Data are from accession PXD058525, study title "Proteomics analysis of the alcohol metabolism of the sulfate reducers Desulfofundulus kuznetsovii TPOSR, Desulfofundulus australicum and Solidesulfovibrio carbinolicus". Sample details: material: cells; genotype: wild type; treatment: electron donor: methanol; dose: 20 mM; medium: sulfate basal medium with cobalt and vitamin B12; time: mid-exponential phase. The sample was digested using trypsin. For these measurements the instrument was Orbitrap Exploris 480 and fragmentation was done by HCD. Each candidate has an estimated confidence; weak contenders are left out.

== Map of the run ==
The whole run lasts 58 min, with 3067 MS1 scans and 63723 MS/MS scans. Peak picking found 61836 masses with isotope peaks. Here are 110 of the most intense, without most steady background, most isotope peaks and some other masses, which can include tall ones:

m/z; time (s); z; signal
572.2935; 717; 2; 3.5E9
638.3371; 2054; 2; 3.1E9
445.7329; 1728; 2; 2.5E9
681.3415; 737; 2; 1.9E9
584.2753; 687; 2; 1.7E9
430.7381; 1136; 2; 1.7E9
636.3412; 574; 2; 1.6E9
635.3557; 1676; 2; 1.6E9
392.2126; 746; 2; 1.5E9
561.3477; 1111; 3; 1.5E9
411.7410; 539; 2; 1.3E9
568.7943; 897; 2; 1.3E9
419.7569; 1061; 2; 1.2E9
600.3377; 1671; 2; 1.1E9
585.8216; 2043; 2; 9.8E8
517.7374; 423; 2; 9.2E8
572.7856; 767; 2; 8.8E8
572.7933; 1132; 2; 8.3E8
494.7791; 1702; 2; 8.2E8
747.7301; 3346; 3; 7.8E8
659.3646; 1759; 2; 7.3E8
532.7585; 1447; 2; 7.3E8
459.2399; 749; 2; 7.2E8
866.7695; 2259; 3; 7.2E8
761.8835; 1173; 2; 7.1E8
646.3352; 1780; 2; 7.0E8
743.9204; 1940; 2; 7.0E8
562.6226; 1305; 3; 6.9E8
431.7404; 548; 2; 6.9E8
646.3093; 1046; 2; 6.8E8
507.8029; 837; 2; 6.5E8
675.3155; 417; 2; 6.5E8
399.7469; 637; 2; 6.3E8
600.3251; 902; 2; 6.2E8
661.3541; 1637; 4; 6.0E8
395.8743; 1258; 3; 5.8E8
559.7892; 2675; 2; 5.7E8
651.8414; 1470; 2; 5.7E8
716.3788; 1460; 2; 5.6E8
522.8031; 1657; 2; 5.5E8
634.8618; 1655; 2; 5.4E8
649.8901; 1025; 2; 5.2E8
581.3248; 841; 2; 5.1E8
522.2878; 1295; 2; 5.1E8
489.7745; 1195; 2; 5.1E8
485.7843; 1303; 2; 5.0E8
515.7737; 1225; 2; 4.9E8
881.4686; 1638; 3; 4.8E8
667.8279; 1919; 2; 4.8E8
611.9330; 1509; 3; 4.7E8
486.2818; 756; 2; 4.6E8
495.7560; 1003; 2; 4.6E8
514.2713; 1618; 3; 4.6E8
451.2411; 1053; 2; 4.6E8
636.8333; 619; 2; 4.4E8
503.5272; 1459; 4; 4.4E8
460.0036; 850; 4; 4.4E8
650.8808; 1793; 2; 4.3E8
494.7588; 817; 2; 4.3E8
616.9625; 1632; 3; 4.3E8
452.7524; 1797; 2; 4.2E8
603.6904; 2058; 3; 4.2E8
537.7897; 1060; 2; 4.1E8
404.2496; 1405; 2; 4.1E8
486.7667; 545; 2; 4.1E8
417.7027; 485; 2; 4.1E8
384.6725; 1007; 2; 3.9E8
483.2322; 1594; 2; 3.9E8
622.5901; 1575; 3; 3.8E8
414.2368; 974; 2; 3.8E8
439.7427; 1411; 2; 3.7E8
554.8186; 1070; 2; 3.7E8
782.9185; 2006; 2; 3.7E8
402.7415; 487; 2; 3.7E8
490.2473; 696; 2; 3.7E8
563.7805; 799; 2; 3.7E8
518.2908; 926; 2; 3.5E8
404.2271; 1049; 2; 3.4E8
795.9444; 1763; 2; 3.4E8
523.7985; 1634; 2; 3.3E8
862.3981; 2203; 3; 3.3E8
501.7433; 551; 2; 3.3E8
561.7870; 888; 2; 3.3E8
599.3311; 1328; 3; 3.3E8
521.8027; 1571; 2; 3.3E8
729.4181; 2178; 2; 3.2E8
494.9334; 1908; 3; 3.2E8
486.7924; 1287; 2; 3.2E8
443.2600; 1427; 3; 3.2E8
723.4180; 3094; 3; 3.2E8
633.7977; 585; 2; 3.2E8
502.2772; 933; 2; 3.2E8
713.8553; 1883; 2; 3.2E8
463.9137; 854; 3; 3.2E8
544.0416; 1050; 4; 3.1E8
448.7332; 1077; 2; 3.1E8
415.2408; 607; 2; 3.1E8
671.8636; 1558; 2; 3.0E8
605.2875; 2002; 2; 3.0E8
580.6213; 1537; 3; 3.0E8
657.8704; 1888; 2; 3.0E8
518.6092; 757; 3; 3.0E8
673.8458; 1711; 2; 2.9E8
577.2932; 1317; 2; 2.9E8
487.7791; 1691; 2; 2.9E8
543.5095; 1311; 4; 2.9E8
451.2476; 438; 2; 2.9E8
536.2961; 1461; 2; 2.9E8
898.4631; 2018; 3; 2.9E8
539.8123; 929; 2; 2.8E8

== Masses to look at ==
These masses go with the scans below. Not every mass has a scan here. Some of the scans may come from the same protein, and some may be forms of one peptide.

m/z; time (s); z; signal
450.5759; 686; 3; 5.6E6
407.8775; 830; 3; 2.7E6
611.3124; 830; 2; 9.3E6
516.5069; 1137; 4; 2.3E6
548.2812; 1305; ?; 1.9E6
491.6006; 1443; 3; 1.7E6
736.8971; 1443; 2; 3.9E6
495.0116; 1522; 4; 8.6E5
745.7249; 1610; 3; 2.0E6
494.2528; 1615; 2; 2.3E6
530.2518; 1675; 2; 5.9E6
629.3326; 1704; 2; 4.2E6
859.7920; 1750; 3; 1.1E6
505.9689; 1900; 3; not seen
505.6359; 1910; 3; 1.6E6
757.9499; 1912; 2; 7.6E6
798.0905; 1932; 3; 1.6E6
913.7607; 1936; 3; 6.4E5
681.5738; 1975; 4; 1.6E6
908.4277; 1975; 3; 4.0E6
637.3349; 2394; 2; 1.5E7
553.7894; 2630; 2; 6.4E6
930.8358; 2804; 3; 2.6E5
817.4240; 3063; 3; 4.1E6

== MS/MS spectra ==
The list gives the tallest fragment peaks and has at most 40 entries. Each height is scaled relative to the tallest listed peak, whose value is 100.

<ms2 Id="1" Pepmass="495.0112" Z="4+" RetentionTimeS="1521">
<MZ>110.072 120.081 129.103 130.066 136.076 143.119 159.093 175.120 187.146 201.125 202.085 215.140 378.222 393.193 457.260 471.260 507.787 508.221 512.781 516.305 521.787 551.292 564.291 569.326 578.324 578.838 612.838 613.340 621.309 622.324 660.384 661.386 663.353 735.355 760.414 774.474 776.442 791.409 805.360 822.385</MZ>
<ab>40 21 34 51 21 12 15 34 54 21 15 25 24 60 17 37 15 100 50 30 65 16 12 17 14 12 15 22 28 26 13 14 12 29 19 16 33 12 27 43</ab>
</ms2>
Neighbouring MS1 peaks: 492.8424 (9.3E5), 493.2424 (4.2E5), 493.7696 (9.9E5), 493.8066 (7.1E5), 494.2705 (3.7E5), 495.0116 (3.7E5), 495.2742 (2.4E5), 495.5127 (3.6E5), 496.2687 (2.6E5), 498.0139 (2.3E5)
Fragment annotation: y1 = 175.120, y3 = 393.193, y4 = 508.221, y5 = 621.309, y6 = 735.355, y7 = 822.385, b4 = 516.305, b7^2 = 378.222, b8^2 = 471.260, b9^2 = 521.787, b10^2 = 578.324, y7-17 = 805.360, b9-18^2 = 512.781, b10-18^2 = 569.326, b11-18^2 = 612.838, b11-17^2 = 613.340, int(TI-28) = 187.146, int(IS) = 201.125, int(SN) = 202.085, int(TI) = 215.140, imm. H = 110.072, imm. W = 159.093
Peptide call: HKLHPAAWTISNIDSMR, 99%

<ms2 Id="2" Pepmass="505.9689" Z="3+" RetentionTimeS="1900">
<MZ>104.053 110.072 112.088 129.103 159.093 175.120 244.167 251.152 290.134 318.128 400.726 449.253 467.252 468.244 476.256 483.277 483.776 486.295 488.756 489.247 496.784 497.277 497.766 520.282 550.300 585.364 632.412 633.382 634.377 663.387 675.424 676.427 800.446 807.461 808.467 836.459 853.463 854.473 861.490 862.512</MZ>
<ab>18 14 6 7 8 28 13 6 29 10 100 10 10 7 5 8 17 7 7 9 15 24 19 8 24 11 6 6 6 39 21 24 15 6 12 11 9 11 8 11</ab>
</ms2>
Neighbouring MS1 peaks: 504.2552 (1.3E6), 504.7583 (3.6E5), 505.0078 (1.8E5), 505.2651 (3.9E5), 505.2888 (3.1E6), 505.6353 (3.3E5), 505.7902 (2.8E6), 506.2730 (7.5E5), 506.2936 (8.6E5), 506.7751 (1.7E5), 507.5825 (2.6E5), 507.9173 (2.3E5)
Fragment annotation: y2 = 244.167, y4 = 486.295, y5 = 585.364, b4 = 520.282, y1-18 = 129.103
Peptide call: KYDLPLTVVIEPK with an M+1 precursor, 70%; alternatively another sequence or form, 30%

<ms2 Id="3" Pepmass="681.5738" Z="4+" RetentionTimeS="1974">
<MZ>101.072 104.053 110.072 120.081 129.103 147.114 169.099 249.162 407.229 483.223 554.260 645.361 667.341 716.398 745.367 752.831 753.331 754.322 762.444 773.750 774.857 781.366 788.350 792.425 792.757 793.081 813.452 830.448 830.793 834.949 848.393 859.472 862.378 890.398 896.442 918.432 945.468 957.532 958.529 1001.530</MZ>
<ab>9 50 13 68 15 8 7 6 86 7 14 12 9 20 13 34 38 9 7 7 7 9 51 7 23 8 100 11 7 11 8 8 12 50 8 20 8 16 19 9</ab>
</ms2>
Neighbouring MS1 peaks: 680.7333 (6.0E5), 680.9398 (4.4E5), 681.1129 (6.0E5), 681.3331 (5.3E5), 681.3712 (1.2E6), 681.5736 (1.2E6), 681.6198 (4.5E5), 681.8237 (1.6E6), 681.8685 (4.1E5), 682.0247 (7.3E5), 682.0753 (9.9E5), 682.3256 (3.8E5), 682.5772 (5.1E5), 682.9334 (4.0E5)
Fragment annotation: y1 = 147.114, y6 = 645.361, y7 = 716.398, y8 = 813.452, y8^2 = 407.229, b7 = 781.366, b8 = 918.432, b13^2 = 752.831, b14^2 = 788.350, b16^2 = 890.398, y1-18 = 129.103, int(PA) = 169.099, int(PAENA) = 483.223, int(PAENAA) = 554.260, imm. M = 104.053, imm. H = 110.072, imm. F = 120.081, b13^2+i = 753.331
Peptide call: MEGHNVLHPMGWDAFGMPAENAAIK, 90%

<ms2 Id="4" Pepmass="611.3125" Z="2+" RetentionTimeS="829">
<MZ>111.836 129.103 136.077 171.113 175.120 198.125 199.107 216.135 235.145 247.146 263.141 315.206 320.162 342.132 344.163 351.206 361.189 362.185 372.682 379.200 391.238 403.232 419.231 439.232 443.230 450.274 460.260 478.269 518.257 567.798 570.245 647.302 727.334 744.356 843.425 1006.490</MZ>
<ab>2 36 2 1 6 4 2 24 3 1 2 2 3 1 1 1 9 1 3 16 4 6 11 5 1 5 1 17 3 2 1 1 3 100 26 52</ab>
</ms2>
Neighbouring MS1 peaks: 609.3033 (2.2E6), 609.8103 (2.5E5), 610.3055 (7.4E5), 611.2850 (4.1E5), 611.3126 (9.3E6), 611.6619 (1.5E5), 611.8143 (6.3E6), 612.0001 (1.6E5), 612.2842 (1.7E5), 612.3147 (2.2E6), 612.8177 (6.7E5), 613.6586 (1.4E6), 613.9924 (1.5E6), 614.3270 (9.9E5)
Fragment annotation: y1 = 175.120, y3 = 403.232, y4 = 518.257, y5 = 647.302, y6 = 744.356, y6^2 = 372.682, y7 = 843.425, y8 = 1006.490, y9^2 = 567.798, b2 = 216.135, b3 = 379.200, b4 = 478.269, y6-17 = 727.334, b2-18 = 198.125, b2-17 = 199.107, b3-18 = 361.189, b4-18 = 460.260, a3 = 351.206, a4 = 450.274, int(YV-28) = 235.145, int(YV) = 263.141, int(PED) = 342.132, int(KYV) = 391.238, int(PEDVE) = 570.245, imm. Y = 136.077
Peptide call: SKYVPEDVER, 99%

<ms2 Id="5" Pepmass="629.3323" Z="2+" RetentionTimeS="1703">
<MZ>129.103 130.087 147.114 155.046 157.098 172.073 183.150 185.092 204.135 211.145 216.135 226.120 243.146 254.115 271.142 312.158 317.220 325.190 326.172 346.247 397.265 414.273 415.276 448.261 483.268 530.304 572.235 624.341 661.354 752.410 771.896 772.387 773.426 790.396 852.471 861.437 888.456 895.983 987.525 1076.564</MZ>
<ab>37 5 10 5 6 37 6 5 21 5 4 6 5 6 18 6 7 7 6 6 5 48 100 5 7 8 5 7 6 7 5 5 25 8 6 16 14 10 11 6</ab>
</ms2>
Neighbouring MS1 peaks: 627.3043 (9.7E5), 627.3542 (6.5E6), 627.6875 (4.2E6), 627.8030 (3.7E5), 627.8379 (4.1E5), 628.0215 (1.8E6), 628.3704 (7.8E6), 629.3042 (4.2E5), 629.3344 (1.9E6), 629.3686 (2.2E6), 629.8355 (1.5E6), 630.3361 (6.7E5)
Fragment annotation: y1 = 147.114, y2 = 204.135, y3 = 317.220, y4 = 448.261, y7 = 773.426, y8 = 888.456, y9 = 987.525, b2 = 172.073, b3 = 271.142, y1-18 = 129.103, y1-17 = 130.087, b2-17 = 155.046, b3-17 = 254.115, a3 = 243.146, int(VDP) = 312.158, int(PDL) = 326.172
Peptide call: GNVVDPDLMIGK, 99%

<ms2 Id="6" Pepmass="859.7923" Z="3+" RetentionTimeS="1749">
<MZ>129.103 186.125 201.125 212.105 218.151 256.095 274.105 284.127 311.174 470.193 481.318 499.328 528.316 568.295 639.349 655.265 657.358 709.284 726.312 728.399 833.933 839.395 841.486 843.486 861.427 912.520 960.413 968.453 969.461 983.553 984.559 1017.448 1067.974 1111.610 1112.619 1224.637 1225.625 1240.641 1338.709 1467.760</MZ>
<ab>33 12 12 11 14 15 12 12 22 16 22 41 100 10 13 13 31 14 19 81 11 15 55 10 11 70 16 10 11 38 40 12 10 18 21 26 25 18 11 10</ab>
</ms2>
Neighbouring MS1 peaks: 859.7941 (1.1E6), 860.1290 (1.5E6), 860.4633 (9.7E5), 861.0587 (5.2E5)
Fragment annotation: y2 = 218.151, y5 = 528.316, y6 = 657.358, y7 = 728.399, y8 = 841.486, y9 = 912.520, y10 = 983.553, y11 = 1111.610, y12 = 1240.641, b2 = 186.125, b5 = 499.328, b13 = 1224.637, y1-18 = 129.103, y2-17 = 201.125, y6-18 = 639.349, b5-18 = 481.318, b12-18^2 = 568.295, int(PN) = 212.105, int(PAD) = 284.127, int(PNV) = 311.174, int(PADAD) = 470.193, y10+i = 984.559, y11+i = 1112.619
Peptide call: GKLTVPADADNAALEQAALAEPNVAK, 90%

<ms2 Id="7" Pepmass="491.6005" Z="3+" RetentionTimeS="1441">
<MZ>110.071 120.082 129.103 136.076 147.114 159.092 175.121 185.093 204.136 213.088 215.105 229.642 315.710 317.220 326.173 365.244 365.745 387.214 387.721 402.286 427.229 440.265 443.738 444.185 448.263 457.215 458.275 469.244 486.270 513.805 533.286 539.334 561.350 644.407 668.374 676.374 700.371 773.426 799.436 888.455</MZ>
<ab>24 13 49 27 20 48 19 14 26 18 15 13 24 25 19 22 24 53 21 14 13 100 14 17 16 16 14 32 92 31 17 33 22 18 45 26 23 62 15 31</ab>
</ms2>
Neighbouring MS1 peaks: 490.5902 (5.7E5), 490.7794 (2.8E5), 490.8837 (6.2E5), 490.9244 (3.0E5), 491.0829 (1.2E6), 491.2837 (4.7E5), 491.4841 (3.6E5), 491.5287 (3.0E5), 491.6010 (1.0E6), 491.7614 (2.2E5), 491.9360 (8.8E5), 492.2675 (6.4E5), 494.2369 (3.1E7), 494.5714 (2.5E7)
Against scan 5, the neutral mass is about 215.13 Da heavier. The peaks in common include scan 5's y1, y2, y3, y4, y7 and y8. Moved by the same mass: that scan's b3 to 486.270 (b5 here).
Fragment annotation: y1 = 147.114, y2 = 204.136, y3 = 317.220, y4 = 448.263, y5 = 561.350, y6 = 676.374, y7 = 773.426, y7^2 = 387.214, y8 = 888.455, b5 = 486.270, b7 = 700.371, y1-18 = 129.103, b5-17 = 469.244, a5 = 458.275, int(PDL) = 326.173, int(PDLM) = 457.215
Peptide call: SKGNVVDPDLMIGK, 99%

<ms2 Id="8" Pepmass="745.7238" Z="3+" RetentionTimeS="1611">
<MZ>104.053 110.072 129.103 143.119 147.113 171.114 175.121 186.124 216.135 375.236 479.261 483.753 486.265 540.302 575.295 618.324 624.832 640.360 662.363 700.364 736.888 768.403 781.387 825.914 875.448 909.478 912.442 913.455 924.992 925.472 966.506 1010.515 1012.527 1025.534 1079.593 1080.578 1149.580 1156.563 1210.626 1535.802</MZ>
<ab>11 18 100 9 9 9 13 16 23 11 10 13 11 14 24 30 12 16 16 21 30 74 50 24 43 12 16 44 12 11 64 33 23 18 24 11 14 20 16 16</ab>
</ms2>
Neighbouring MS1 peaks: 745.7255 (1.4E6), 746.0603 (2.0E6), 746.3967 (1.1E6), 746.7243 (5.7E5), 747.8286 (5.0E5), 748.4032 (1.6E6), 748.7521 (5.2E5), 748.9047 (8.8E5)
Relative to scan 7, the neutral mass is about 762.37 Da heavier. Recurring here: that scan's b5 and b7. Shifted by that mass: that scan's y1 to 909.478 (y8 here), y2 to 966.506 (y9 here), y3 to 1079.593 (y10 here), y4 to 1210.626 (y11 here), y7 to 1535.802 (y14 here).
Fragment annotation: y1 = 175.121, y3 = 375.236, y6 = 618.324, y7 = 781.387, y8 = 909.478, y9 = 966.506, y9^2 = 483.753, y10 = 1079.593, y10^2 = 540.302, y11 = 1210.626, y12^2 = 662.363, y14 = 1535.802, y14^2 = 768.403, y15^2 = 825.914, y16^2 = 875.448, y17^2 = 924.992, y19^2 = 1010.515, b2 = 216.135, b5 = 486.265, b7 = 700.364, b9 = 912.442, b10 = 1025.534, b11 = 1156.563, int(IG-28) = 143.119, int(IG) = 171.114, int(KG) = 186.124, imm. M = 104.053
Peptide call: SKGNVVDPDLMIGKYGADTVR, 99%
Another precursor seems to contribute: ELVHVSNVFYQR [z=2] - b4 = 479.261, y7 = 913.455, y8 = 1012.527, y9 = 1149.580

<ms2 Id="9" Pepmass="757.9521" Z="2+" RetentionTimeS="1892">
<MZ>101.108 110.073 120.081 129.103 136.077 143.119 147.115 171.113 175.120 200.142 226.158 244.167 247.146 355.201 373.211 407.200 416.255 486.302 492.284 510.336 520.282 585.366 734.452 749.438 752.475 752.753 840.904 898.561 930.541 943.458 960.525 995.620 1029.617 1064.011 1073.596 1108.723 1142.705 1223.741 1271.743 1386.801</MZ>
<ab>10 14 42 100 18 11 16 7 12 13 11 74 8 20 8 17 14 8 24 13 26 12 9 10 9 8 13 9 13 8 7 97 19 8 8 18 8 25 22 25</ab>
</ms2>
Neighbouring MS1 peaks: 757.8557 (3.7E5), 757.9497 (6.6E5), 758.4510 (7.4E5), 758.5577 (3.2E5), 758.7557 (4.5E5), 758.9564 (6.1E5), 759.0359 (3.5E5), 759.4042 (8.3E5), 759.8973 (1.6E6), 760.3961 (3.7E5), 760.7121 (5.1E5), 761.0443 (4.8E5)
Fragment annotation: y1 = 147.115, y2 = 244.167, y3 = 373.211, y4 = 486.302, y5 = 585.366, y8 = 898.561, y9 = 995.620, y10 = 1108.723, y11 = 1223.741, y12 = 1386.801, b3 = 407.200, b4 = 520.282, b8 = 930.541, b9 = 1029.617, b10 = 1142.705, b11 = 1271.743, y1-18 = 129.103, y2-18 = 226.158, y3-18 = 355.201, a1 = 101.108, a4 = 492.284, p-17^2 = 749.438, int(PLTVV) = 510.336, imm. Y = 136.077
Peptide call: KYDLPLTVVIEPK, 99%

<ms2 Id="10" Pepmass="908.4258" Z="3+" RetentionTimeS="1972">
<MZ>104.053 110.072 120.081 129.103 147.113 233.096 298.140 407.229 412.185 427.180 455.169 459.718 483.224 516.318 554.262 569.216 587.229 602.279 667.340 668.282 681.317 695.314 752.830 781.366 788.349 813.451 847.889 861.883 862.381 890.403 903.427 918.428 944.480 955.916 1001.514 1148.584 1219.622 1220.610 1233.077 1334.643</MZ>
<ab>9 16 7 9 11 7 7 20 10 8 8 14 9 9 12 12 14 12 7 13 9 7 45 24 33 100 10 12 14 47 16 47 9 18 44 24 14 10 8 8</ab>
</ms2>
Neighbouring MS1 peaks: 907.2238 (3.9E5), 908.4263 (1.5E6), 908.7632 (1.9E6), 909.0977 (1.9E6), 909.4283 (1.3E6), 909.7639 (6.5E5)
The same neutral mass as scan 3, at another charge and at about the same time. The peaks in common include scan 3's b7, b8, b13^2, b14^2, y1, y8 and y8^2.
Fragment annotation: y1 = 147.113, y5 = 516.318, y8 = 813.451, y8^2 = 407.229, y10 = 1001.514, y11 = 1148.584, y12 = 1219.622, y13 = 1334.643, y17^2 = 903.427, b4 = 455.169, b5 = 569.216, b6 = 668.282, b7 = 781.366, b8 = 918.428, b8^2 = 459.718, b11^2 = 602.279, b12^2 = 695.314, b13^2 = 752.830, b14^2 = 788.349, b15^2 = 861.883, b17^2 = 955.916, y1-18 = 129.103, a2 = 233.096, a4 = 427.180, int(PAE) = 298.140, int(PAEN) = 412.185, int(PAENA) = 483.224, int(PAENAA) = 554.262, int(PMGWD) = 587.229, imm. M = 104.053, imm. H = 110.072, imm. F = 120.081, b15^2+i = 862.381
Peptide call: MEGHNVLHPMGWDAFGMPAENAAIK, 99%

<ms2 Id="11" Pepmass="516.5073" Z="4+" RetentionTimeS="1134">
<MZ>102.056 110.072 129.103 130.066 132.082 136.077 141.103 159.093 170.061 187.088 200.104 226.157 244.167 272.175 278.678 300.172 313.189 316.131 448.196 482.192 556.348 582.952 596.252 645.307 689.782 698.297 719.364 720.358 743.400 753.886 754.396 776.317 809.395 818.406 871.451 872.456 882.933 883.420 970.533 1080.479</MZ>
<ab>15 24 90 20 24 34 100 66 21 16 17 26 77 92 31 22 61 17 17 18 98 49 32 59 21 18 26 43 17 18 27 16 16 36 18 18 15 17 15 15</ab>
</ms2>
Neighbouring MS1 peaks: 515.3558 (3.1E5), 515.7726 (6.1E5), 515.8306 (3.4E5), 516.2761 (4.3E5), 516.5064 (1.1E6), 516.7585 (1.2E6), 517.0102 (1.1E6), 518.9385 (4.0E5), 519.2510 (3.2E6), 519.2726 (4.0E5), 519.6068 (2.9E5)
Fragment annotation: y2 = 244.167, y5 = 556.348, y5^2 = 278.678, y8 = 871.451, y9 = 970.533, b2 = 300.172, y1-18 = 129.103, y2-18 = 226.157, y15-17^2 = 809.395, a2 = 272.175, int(PSK) = 313.189, imm. E = 102.056, imm. H = 110.072, imm. W = 159.093, y8+i = 872.456
Peptide call: IWEEGGHFHVEADPSKPK, 90%

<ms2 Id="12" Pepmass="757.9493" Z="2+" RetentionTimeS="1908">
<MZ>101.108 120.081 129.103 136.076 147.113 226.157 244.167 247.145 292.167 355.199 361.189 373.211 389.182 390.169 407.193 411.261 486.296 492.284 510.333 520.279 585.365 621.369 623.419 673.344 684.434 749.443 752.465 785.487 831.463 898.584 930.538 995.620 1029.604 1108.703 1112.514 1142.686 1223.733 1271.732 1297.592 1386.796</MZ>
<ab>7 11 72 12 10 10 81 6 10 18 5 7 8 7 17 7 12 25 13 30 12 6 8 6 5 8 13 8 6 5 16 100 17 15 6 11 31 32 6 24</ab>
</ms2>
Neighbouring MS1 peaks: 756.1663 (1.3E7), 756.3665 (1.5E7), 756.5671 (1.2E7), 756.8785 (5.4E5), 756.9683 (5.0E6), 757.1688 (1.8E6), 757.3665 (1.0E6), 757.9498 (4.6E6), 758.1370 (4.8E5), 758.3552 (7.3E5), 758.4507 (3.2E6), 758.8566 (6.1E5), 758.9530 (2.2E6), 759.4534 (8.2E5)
The same precursor as scan 9 and at about the same time. Recurring here: scan 9's y2, y3, y4, y5, y9, y10, y11 and y12.
Fragment annotation: y1 = 147.113, y2 = 244.167, y3 = 373.211, y4 = 486.296, y5 = 585.365, y6 = 684.434, y7 = 785.487, y9 = 995.620, y10 = 1108.703, y11 = 1223.733, y12 = 1386.796, b2 = 292.167, b3 = 407.193, b4 = 520.279, b7 = 831.463, b8 = 930.538, b9 = 1029.604, b10 = 1142.686, b11 = 1271.732, y1-18 = 129.103, y2-18 = 226.157, y3-18 = 355.199, b3-18 = 389.182, b3-17 = 390.169, a1 = 101.108, a4 = 492.284, p-17^2 = 749.443, int(PLTV) = 411.261, int(PLTVV) = 510.333, int(PLTVVI) = 623.419, imm. Y = 136.076
Peptide call: KYDLPLTVVIEPK, 99%

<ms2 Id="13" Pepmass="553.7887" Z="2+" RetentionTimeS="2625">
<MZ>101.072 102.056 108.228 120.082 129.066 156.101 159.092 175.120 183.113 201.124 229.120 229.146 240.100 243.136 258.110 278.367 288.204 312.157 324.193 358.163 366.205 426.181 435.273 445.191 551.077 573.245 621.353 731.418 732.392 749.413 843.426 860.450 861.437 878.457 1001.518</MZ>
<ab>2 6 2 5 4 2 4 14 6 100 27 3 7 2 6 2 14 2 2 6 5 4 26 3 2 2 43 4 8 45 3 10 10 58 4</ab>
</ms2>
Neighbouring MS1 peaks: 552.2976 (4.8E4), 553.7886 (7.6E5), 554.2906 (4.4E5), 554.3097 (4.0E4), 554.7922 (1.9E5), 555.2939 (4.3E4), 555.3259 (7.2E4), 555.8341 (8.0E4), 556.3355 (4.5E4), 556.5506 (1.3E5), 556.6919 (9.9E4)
Fragment annotation: y1 = 175.120, y2 = 288.204, y3 = 435.273, y4 = 621.353, y5 = 749.413, y6 = 878.457, b2 = 229.120, b3 = 358.163, y5-17 = 732.392, y6-18 = 860.450, y6-17 = 861.437, a2 = 201.124, int(EQ-18) = 240.100, int(LE) = 243.136, int(EQ) = 258.110, imm. Q = 101.072, imm. E = 102.056, imm. F = 120.082, imm. W = 159.092
Peptide call: DLEQWFLR, 99%

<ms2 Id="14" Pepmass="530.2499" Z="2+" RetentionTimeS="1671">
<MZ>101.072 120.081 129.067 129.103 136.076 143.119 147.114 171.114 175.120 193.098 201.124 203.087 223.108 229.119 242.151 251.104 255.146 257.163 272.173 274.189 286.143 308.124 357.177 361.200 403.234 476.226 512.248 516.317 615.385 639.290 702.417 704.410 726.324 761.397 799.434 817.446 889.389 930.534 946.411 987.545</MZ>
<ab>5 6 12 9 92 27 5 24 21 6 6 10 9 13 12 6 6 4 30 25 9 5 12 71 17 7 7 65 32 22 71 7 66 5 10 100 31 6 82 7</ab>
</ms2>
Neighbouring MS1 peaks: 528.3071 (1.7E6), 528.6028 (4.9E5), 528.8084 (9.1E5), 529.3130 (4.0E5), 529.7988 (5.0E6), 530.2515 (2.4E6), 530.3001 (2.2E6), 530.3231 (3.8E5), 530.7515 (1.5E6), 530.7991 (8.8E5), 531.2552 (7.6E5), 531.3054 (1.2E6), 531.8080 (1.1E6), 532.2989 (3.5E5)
Fragment annotation: y1 = 175.120, y2 = 361.200, y3 = 476.226, y4 = 639.290, y5 = 726.324, y6 = 889.389, y7 = 946.411, b2 = 171.114, a2 = 143.119, int(YS-28) = 223.108, int(YS) = 251.104, int(GYS) = 308.124, imm. Y = 136.076
Peptide call: LGYSYDWR, 99%

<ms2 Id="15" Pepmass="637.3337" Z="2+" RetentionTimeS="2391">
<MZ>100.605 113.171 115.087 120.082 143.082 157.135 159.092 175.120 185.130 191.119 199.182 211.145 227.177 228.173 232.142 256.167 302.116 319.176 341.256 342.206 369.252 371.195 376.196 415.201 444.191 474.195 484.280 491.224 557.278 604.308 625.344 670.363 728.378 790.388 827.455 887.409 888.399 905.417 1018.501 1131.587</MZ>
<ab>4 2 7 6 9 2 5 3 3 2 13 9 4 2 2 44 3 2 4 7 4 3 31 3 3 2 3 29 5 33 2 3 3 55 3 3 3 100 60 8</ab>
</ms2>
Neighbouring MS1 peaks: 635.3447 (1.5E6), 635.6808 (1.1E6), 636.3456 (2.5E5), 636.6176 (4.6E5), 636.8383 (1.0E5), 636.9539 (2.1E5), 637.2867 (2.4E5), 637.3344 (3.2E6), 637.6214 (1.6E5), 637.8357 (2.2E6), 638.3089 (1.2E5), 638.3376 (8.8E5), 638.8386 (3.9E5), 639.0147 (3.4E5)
Fragment annotation: y1 = 175.120, y2 = 232.142, y3 = 319.176, y4 = 376.196, y5 = 491.224, y6 = 604.308, y7 = 790.388, y8 = 905.417, y9 = 1018.501, y10 = 1131.587, b2 = 143.082, b3 = 256.167, b4 = 369.252, b5 = 484.280, b6 = 670.363, y5-17 = 474.195, y8-18 = 887.409, a2 = 115.087, a3 = 228.173, a4 = 341.256, int(AI-28) = 157.135, int(AI) = 185.130, int(II-28) = 199.182, int(II) = 227.177, int(DW) = 302.116, int(IID) = 342.206, int(IDW) = 415.201, imm. W = 159.092
Peptide call: AAIIDWLDGSGR, 99%

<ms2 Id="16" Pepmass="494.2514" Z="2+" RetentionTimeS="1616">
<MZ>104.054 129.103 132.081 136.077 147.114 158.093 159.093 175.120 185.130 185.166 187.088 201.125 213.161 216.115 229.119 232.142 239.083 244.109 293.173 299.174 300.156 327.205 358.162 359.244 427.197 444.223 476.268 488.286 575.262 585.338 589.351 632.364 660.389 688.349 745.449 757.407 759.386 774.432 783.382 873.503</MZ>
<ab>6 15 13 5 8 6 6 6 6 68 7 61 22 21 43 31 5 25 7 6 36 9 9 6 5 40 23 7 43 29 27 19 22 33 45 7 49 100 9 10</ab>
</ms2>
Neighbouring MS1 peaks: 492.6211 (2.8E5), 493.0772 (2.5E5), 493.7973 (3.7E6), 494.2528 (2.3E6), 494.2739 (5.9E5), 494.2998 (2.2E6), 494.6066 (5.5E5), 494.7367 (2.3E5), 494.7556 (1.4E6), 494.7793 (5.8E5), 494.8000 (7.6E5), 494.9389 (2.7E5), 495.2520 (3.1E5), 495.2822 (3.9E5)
Fragment annotation: y1 = 175.120, y2 = 232.142, y4 = 444.223, y5 = 575.262, y6 = 688.349, y7 = 759.386, b2 = 229.119, b3 = 300.156, y1-17 = 158.093, y4-17 = 427.197, a2 = 201.125, int(LA) = 185.130, imm. M = 104.054
Peptide call: DLALMPDGR, 99%

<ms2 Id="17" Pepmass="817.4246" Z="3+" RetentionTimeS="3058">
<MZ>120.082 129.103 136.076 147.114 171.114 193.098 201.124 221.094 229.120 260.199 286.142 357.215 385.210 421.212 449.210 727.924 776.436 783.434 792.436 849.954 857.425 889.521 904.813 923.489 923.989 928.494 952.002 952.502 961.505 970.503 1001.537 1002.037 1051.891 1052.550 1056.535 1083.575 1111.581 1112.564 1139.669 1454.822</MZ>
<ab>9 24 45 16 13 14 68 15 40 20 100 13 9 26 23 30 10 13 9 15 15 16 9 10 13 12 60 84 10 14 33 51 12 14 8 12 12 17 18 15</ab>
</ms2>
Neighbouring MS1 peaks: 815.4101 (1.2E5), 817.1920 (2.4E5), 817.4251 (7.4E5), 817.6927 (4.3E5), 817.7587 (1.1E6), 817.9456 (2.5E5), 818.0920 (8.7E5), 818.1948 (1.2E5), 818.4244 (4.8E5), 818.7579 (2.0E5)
Fragment annotation: y1 = 147.114, y2 = 260.199, y7 = 776.436, y8 = 889.521, y10 = 1139.669, y13 = 1454.822, y13^2 = 727.924, y14^2 = 792.436, y15^2 = 849.954, y16^2 = 923.489, y17^2 = 952.002, y18^2 = 1001.537, y20^2 = 1111.581, b2 = 229.120, b3 = 286.142, b4 = 449.210, y1-18 = 129.103, y14-18^2 = 783.434, a2 = 201.124, a4 = 421.212, int(LG) = 171.114, int(GY-28) = 193.098, int(GY) = 221.094, imm. F = 120.082, imm. Y = 136.076, y16^2+i = 923.989, y17^2+i = 952.502, y18^2+i = 1002.037
Peptide call: DLGYVGFDEPFAHLLTQGMVIK, 99%

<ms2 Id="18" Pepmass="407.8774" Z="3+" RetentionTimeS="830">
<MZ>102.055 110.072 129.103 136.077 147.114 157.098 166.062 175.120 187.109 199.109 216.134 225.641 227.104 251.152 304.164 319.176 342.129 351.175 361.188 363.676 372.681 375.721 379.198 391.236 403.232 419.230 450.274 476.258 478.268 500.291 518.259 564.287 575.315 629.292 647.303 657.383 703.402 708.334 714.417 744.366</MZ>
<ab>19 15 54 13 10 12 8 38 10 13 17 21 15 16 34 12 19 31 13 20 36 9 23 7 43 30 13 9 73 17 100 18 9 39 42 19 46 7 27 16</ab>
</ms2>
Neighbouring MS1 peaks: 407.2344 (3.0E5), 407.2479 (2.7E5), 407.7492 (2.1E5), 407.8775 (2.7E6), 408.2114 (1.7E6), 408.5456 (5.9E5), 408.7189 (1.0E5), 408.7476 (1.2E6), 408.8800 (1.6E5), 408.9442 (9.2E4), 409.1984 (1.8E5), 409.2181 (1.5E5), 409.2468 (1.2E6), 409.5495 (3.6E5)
Same neutral mass as scan 4, at another charge and at about the same time. Shared peaks include scan 4's b3, b4, y1, y3, y4, y5, y6 and y6^2.
Fragment annotation: y1 = 175.120, y2 = 304.164, y3 = 403.232, y4 = 518.259, y5 = 647.303, y6 = 744.366, y6^2 = 372.681, b2 = 216.134, b3 = 379.198, b4 = 478.268, b5 = 575.315, y5-18 = 629.292, y6-18^2 = 363.676, b2-17 = 199.109, b3-18 = 361.188, a4 = 450.274, int(PE) = 227.104, int(PED) = 342.129, int(KYV) = 391.236, imm. E = 102.055, imm. Y = 136.077
Peptide call: SKYVPEDVER, 99%

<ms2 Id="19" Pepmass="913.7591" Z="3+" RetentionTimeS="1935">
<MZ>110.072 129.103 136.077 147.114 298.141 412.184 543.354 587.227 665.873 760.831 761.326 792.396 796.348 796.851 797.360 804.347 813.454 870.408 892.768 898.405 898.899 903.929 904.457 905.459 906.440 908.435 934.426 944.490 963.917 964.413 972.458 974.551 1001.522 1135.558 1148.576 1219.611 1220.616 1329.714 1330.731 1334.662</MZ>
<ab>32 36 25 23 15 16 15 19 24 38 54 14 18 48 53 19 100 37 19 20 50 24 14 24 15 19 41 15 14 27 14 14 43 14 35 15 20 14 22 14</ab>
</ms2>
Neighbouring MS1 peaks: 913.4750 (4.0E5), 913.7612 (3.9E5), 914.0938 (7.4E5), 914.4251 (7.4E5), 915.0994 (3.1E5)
Relative to scan 3, this peptide measures about 15.99 Da heavier. The peaks in common include that scan's y1 and y8. Shifted by that mass, divided by the ion's charge: scan 3's b7 to 797.360, b8 to 934.426, b13^2 to 760.831, b14^2 to 796.348, b16^2 to 898.405.
Fragment annotation: y1 = 147.114, y8 = 813.454, y9 = 944.490, y10 = 1001.522, y11 = 1148.576, y12 = 1219.611, y13 = 1334.662, b7 = 797.360, b8 = 934.426, b13^2 = 760.831, b14^2 = 796.348, b16^2 = 898.405, b17^2 = 963.917, y1-18 = 129.103, a8 = 906.440, int(PAE) = 298.141, int(PAEN) = 412.184, imm. H = 110.072, b13^2+i = 761.326, b17^2+i = 964.413, y12+i = 1220.616
Peptide call: M(ox)EGHNVLHPMGWDAFGMPAENAAIK, 90%

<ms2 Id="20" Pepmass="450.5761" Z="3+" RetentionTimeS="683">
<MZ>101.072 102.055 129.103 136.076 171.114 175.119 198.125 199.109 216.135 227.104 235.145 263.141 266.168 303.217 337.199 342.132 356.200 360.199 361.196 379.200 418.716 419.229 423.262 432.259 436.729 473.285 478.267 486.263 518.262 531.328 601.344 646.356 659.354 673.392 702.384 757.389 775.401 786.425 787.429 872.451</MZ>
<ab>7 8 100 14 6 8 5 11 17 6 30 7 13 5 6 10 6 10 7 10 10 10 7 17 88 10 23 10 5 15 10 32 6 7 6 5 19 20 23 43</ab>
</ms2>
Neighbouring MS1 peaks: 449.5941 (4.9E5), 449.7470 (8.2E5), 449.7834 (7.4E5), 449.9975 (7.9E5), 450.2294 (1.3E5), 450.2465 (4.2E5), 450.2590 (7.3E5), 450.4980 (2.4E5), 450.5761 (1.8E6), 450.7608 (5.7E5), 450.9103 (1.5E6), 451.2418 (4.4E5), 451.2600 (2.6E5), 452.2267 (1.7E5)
Compared with scan 4, the neutral mass is about 128.10 Da heavier. Shared peaks include scan 4's b2, b3 and b4. Shifted by that mass: scan 4's y1 to 303.217 (y2 here), y3 to 531.328 (y4 here), y4 to 646.356 (y5 here), y5 to 775.401 (y6 here), y6 to 872.451 (y7 here).
Fragment annotation: y2 = 303.217, y3 = 432.259, y4 = 531.328, y4^2 = 266.168, y5 = 646.356, y6 = 775.401, y7 = 872.451, y7^2 = 436.729, y8^2 = 486.263, b2 = 216.135, b3 = 379.200, b4 = 478.267, y1-18 = 129.103, y6-18 = 757.389, b2-18 = 198.125, b2-17 = 199.109, int(PE) = 227.104, int(YV-28) = 235.145, int(YV) = 263.141, int(PED) = 342.132, imm. E = 102.055, imm. Y = 136.076
Peptide call: SKYVPEDVERK, 99%

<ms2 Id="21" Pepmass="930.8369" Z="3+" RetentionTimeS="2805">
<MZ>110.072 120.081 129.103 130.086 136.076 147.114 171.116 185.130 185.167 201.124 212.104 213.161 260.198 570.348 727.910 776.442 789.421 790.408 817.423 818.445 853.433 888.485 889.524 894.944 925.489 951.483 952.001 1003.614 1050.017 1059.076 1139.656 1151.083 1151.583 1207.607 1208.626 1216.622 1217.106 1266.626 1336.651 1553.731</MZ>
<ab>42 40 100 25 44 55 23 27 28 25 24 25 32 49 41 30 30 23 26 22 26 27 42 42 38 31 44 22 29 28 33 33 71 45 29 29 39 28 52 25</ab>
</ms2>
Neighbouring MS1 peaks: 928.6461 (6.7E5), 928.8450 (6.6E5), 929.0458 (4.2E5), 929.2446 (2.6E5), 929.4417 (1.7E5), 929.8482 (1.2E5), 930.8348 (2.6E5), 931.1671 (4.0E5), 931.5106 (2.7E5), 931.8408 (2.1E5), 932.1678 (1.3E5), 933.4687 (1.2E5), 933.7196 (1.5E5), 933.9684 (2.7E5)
Relative to scan 17, the neutral mass is about 340.24 Da heavier. The peaks in common include that scan's y1, y2, y7, y8, y10, y13^2 and y17^2.
Fragment annotation: y1 = 147.114, y2 = 260.198, y7 = 776.442, y8 = 889.524, y10 = 1139.656, y13^2 = 727.910, y17^2 = 952.001, y22^3 = 817.423, b2 = 185.130, b3^2 = 171.116, b7 = 789.421, b8 = 888.485, b11 = 1207.607, b12 = 1336.651, b16^2 = 894.944, b17^2 = 951.483, b21^2 = 1151.083, b22^2 = 1216.622, y1-18 = 129.103, y1-17 = 130.086, y22-17^2 = 1217.106, b19-17^2 = 1050.017, int(VI-28) = 185.167, int(VI) = 213.161, imm. H = 110.072, imm. F = 120.081, imm. Y = 136.076, b21^2+i = 1151.583
Peptide call: ALRDLGYVGFDEPFAHLLTQGMVIK, 99%

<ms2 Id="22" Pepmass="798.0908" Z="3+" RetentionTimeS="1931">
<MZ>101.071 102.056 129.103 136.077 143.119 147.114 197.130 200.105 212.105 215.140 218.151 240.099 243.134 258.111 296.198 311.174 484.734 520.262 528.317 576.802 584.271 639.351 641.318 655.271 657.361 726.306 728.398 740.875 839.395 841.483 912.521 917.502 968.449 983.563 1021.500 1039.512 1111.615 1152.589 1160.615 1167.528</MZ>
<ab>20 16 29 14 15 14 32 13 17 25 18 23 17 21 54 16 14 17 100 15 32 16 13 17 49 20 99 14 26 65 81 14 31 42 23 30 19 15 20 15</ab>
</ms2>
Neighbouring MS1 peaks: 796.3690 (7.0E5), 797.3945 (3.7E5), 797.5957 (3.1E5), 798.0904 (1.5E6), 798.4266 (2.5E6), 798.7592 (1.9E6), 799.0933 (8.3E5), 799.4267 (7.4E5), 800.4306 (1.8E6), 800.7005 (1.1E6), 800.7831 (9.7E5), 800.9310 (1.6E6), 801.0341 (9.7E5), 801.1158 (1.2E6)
Compared with scan 6, the neutral mass is about 185.10 Da lighter. Shared peaks include that scan's y2, y5, y6, y7, y8, y9, y10 and y11. Shifted by that mass: scan 6's b13 to 1039.512 (b11 here).
Fragment annotation: y1 = 147.114, y2 = 218.151, y5 = 528.317, y6 = 657.361, y7 = 728.398, y8 = 841.483, y9 = 912.521, y10 = 983.563, y11 = 1111.615, b2 = 215.140, b11 = 1039.512, b12 = 1152.589, y1-18 = 129.103, y6-18 = 639.351, b2-18 = 197.130, b3-18 = 296.198, b11-18 = 1021.500, int(QA) = 200.105, int(PN) = 212.105, int(EQ-18) = 240.099, int(LE) = 243.134, int(EQ) = 258.111, int(PNV) = 311.174, imm. Q = 101.071, imm. E = 102.056
Peptide call: LTVPADADNAALEQAALAEPNVAK, 99%

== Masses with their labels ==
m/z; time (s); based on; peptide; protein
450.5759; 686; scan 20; SKYVPEDVERK; leuS
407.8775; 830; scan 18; SKYVPEDVER; leuS
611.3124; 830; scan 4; SKYVPEDVER; leuS
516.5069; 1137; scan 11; IWEEGGHFHVEADPSKPK; leuS
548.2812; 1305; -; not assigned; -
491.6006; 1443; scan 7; SKGNVVDPDLMIGK; leuS
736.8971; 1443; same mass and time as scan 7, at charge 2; SKGNVVDPDLMIGK; leuS
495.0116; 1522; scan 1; HKLHPAAWTISNIDSMR; leuS
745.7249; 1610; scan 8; SKGNVVDPDLMIGKYGADTVR; leuS
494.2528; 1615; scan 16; DLALMPDGR; leuS
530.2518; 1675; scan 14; LGYSYDWR; leuS
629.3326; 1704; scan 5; GNVVDPDLMIGK; leuS
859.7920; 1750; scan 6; GKLTVPADADNAALEQAALAEPNVAK; leuS
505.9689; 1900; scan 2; KYDLPLTVVIEPK with an M+1 precursor (uncertain); leuS, if the peptide is right
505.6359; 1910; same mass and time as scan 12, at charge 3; KYDLPLTVVIEPK; leuS
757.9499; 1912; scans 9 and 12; KYDLPLTVVIEPK; leuS
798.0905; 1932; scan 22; LTVPADADNAALEQAALAEPNVAK; leuS
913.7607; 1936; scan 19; M(ox)EGHNVLHPMGWDAFGMPAENAAIK; leuS
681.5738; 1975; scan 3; MEGHNVLHPMGWDAFGMPAENAAIK; leuS
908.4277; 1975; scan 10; MEGHNVLHPMGWDAFGMPAENAAIK; leuS
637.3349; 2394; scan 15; AAIIDWLDGSGR; leuS
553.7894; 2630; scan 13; DLEQWFLR; leuS
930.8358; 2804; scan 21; ALRDLGYVGFDEPFAHLLTQGMVIK; leuS
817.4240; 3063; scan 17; DLGYVGFDEPFAHLLTQGMVIK; leuS

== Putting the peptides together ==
- Scans 1, 3, 4, 5, 6, 7, 8, 9, 10, 11, 12, 13, 14, 15, 16, 17, 18, 19, 20, 21 and 22: 17 peptides of Leucine--tRNA ligase (leuS, A0A4P6HP58, Solidesulfovibrio carbinolicus). These scans cover residues 2-12, 16-33, 67-108, 114-121, 186-193, 357-369, 404-415, 464-472, 557-581, 589-609 and 789-814 of its 837 residues. Scan 2 may belong here too.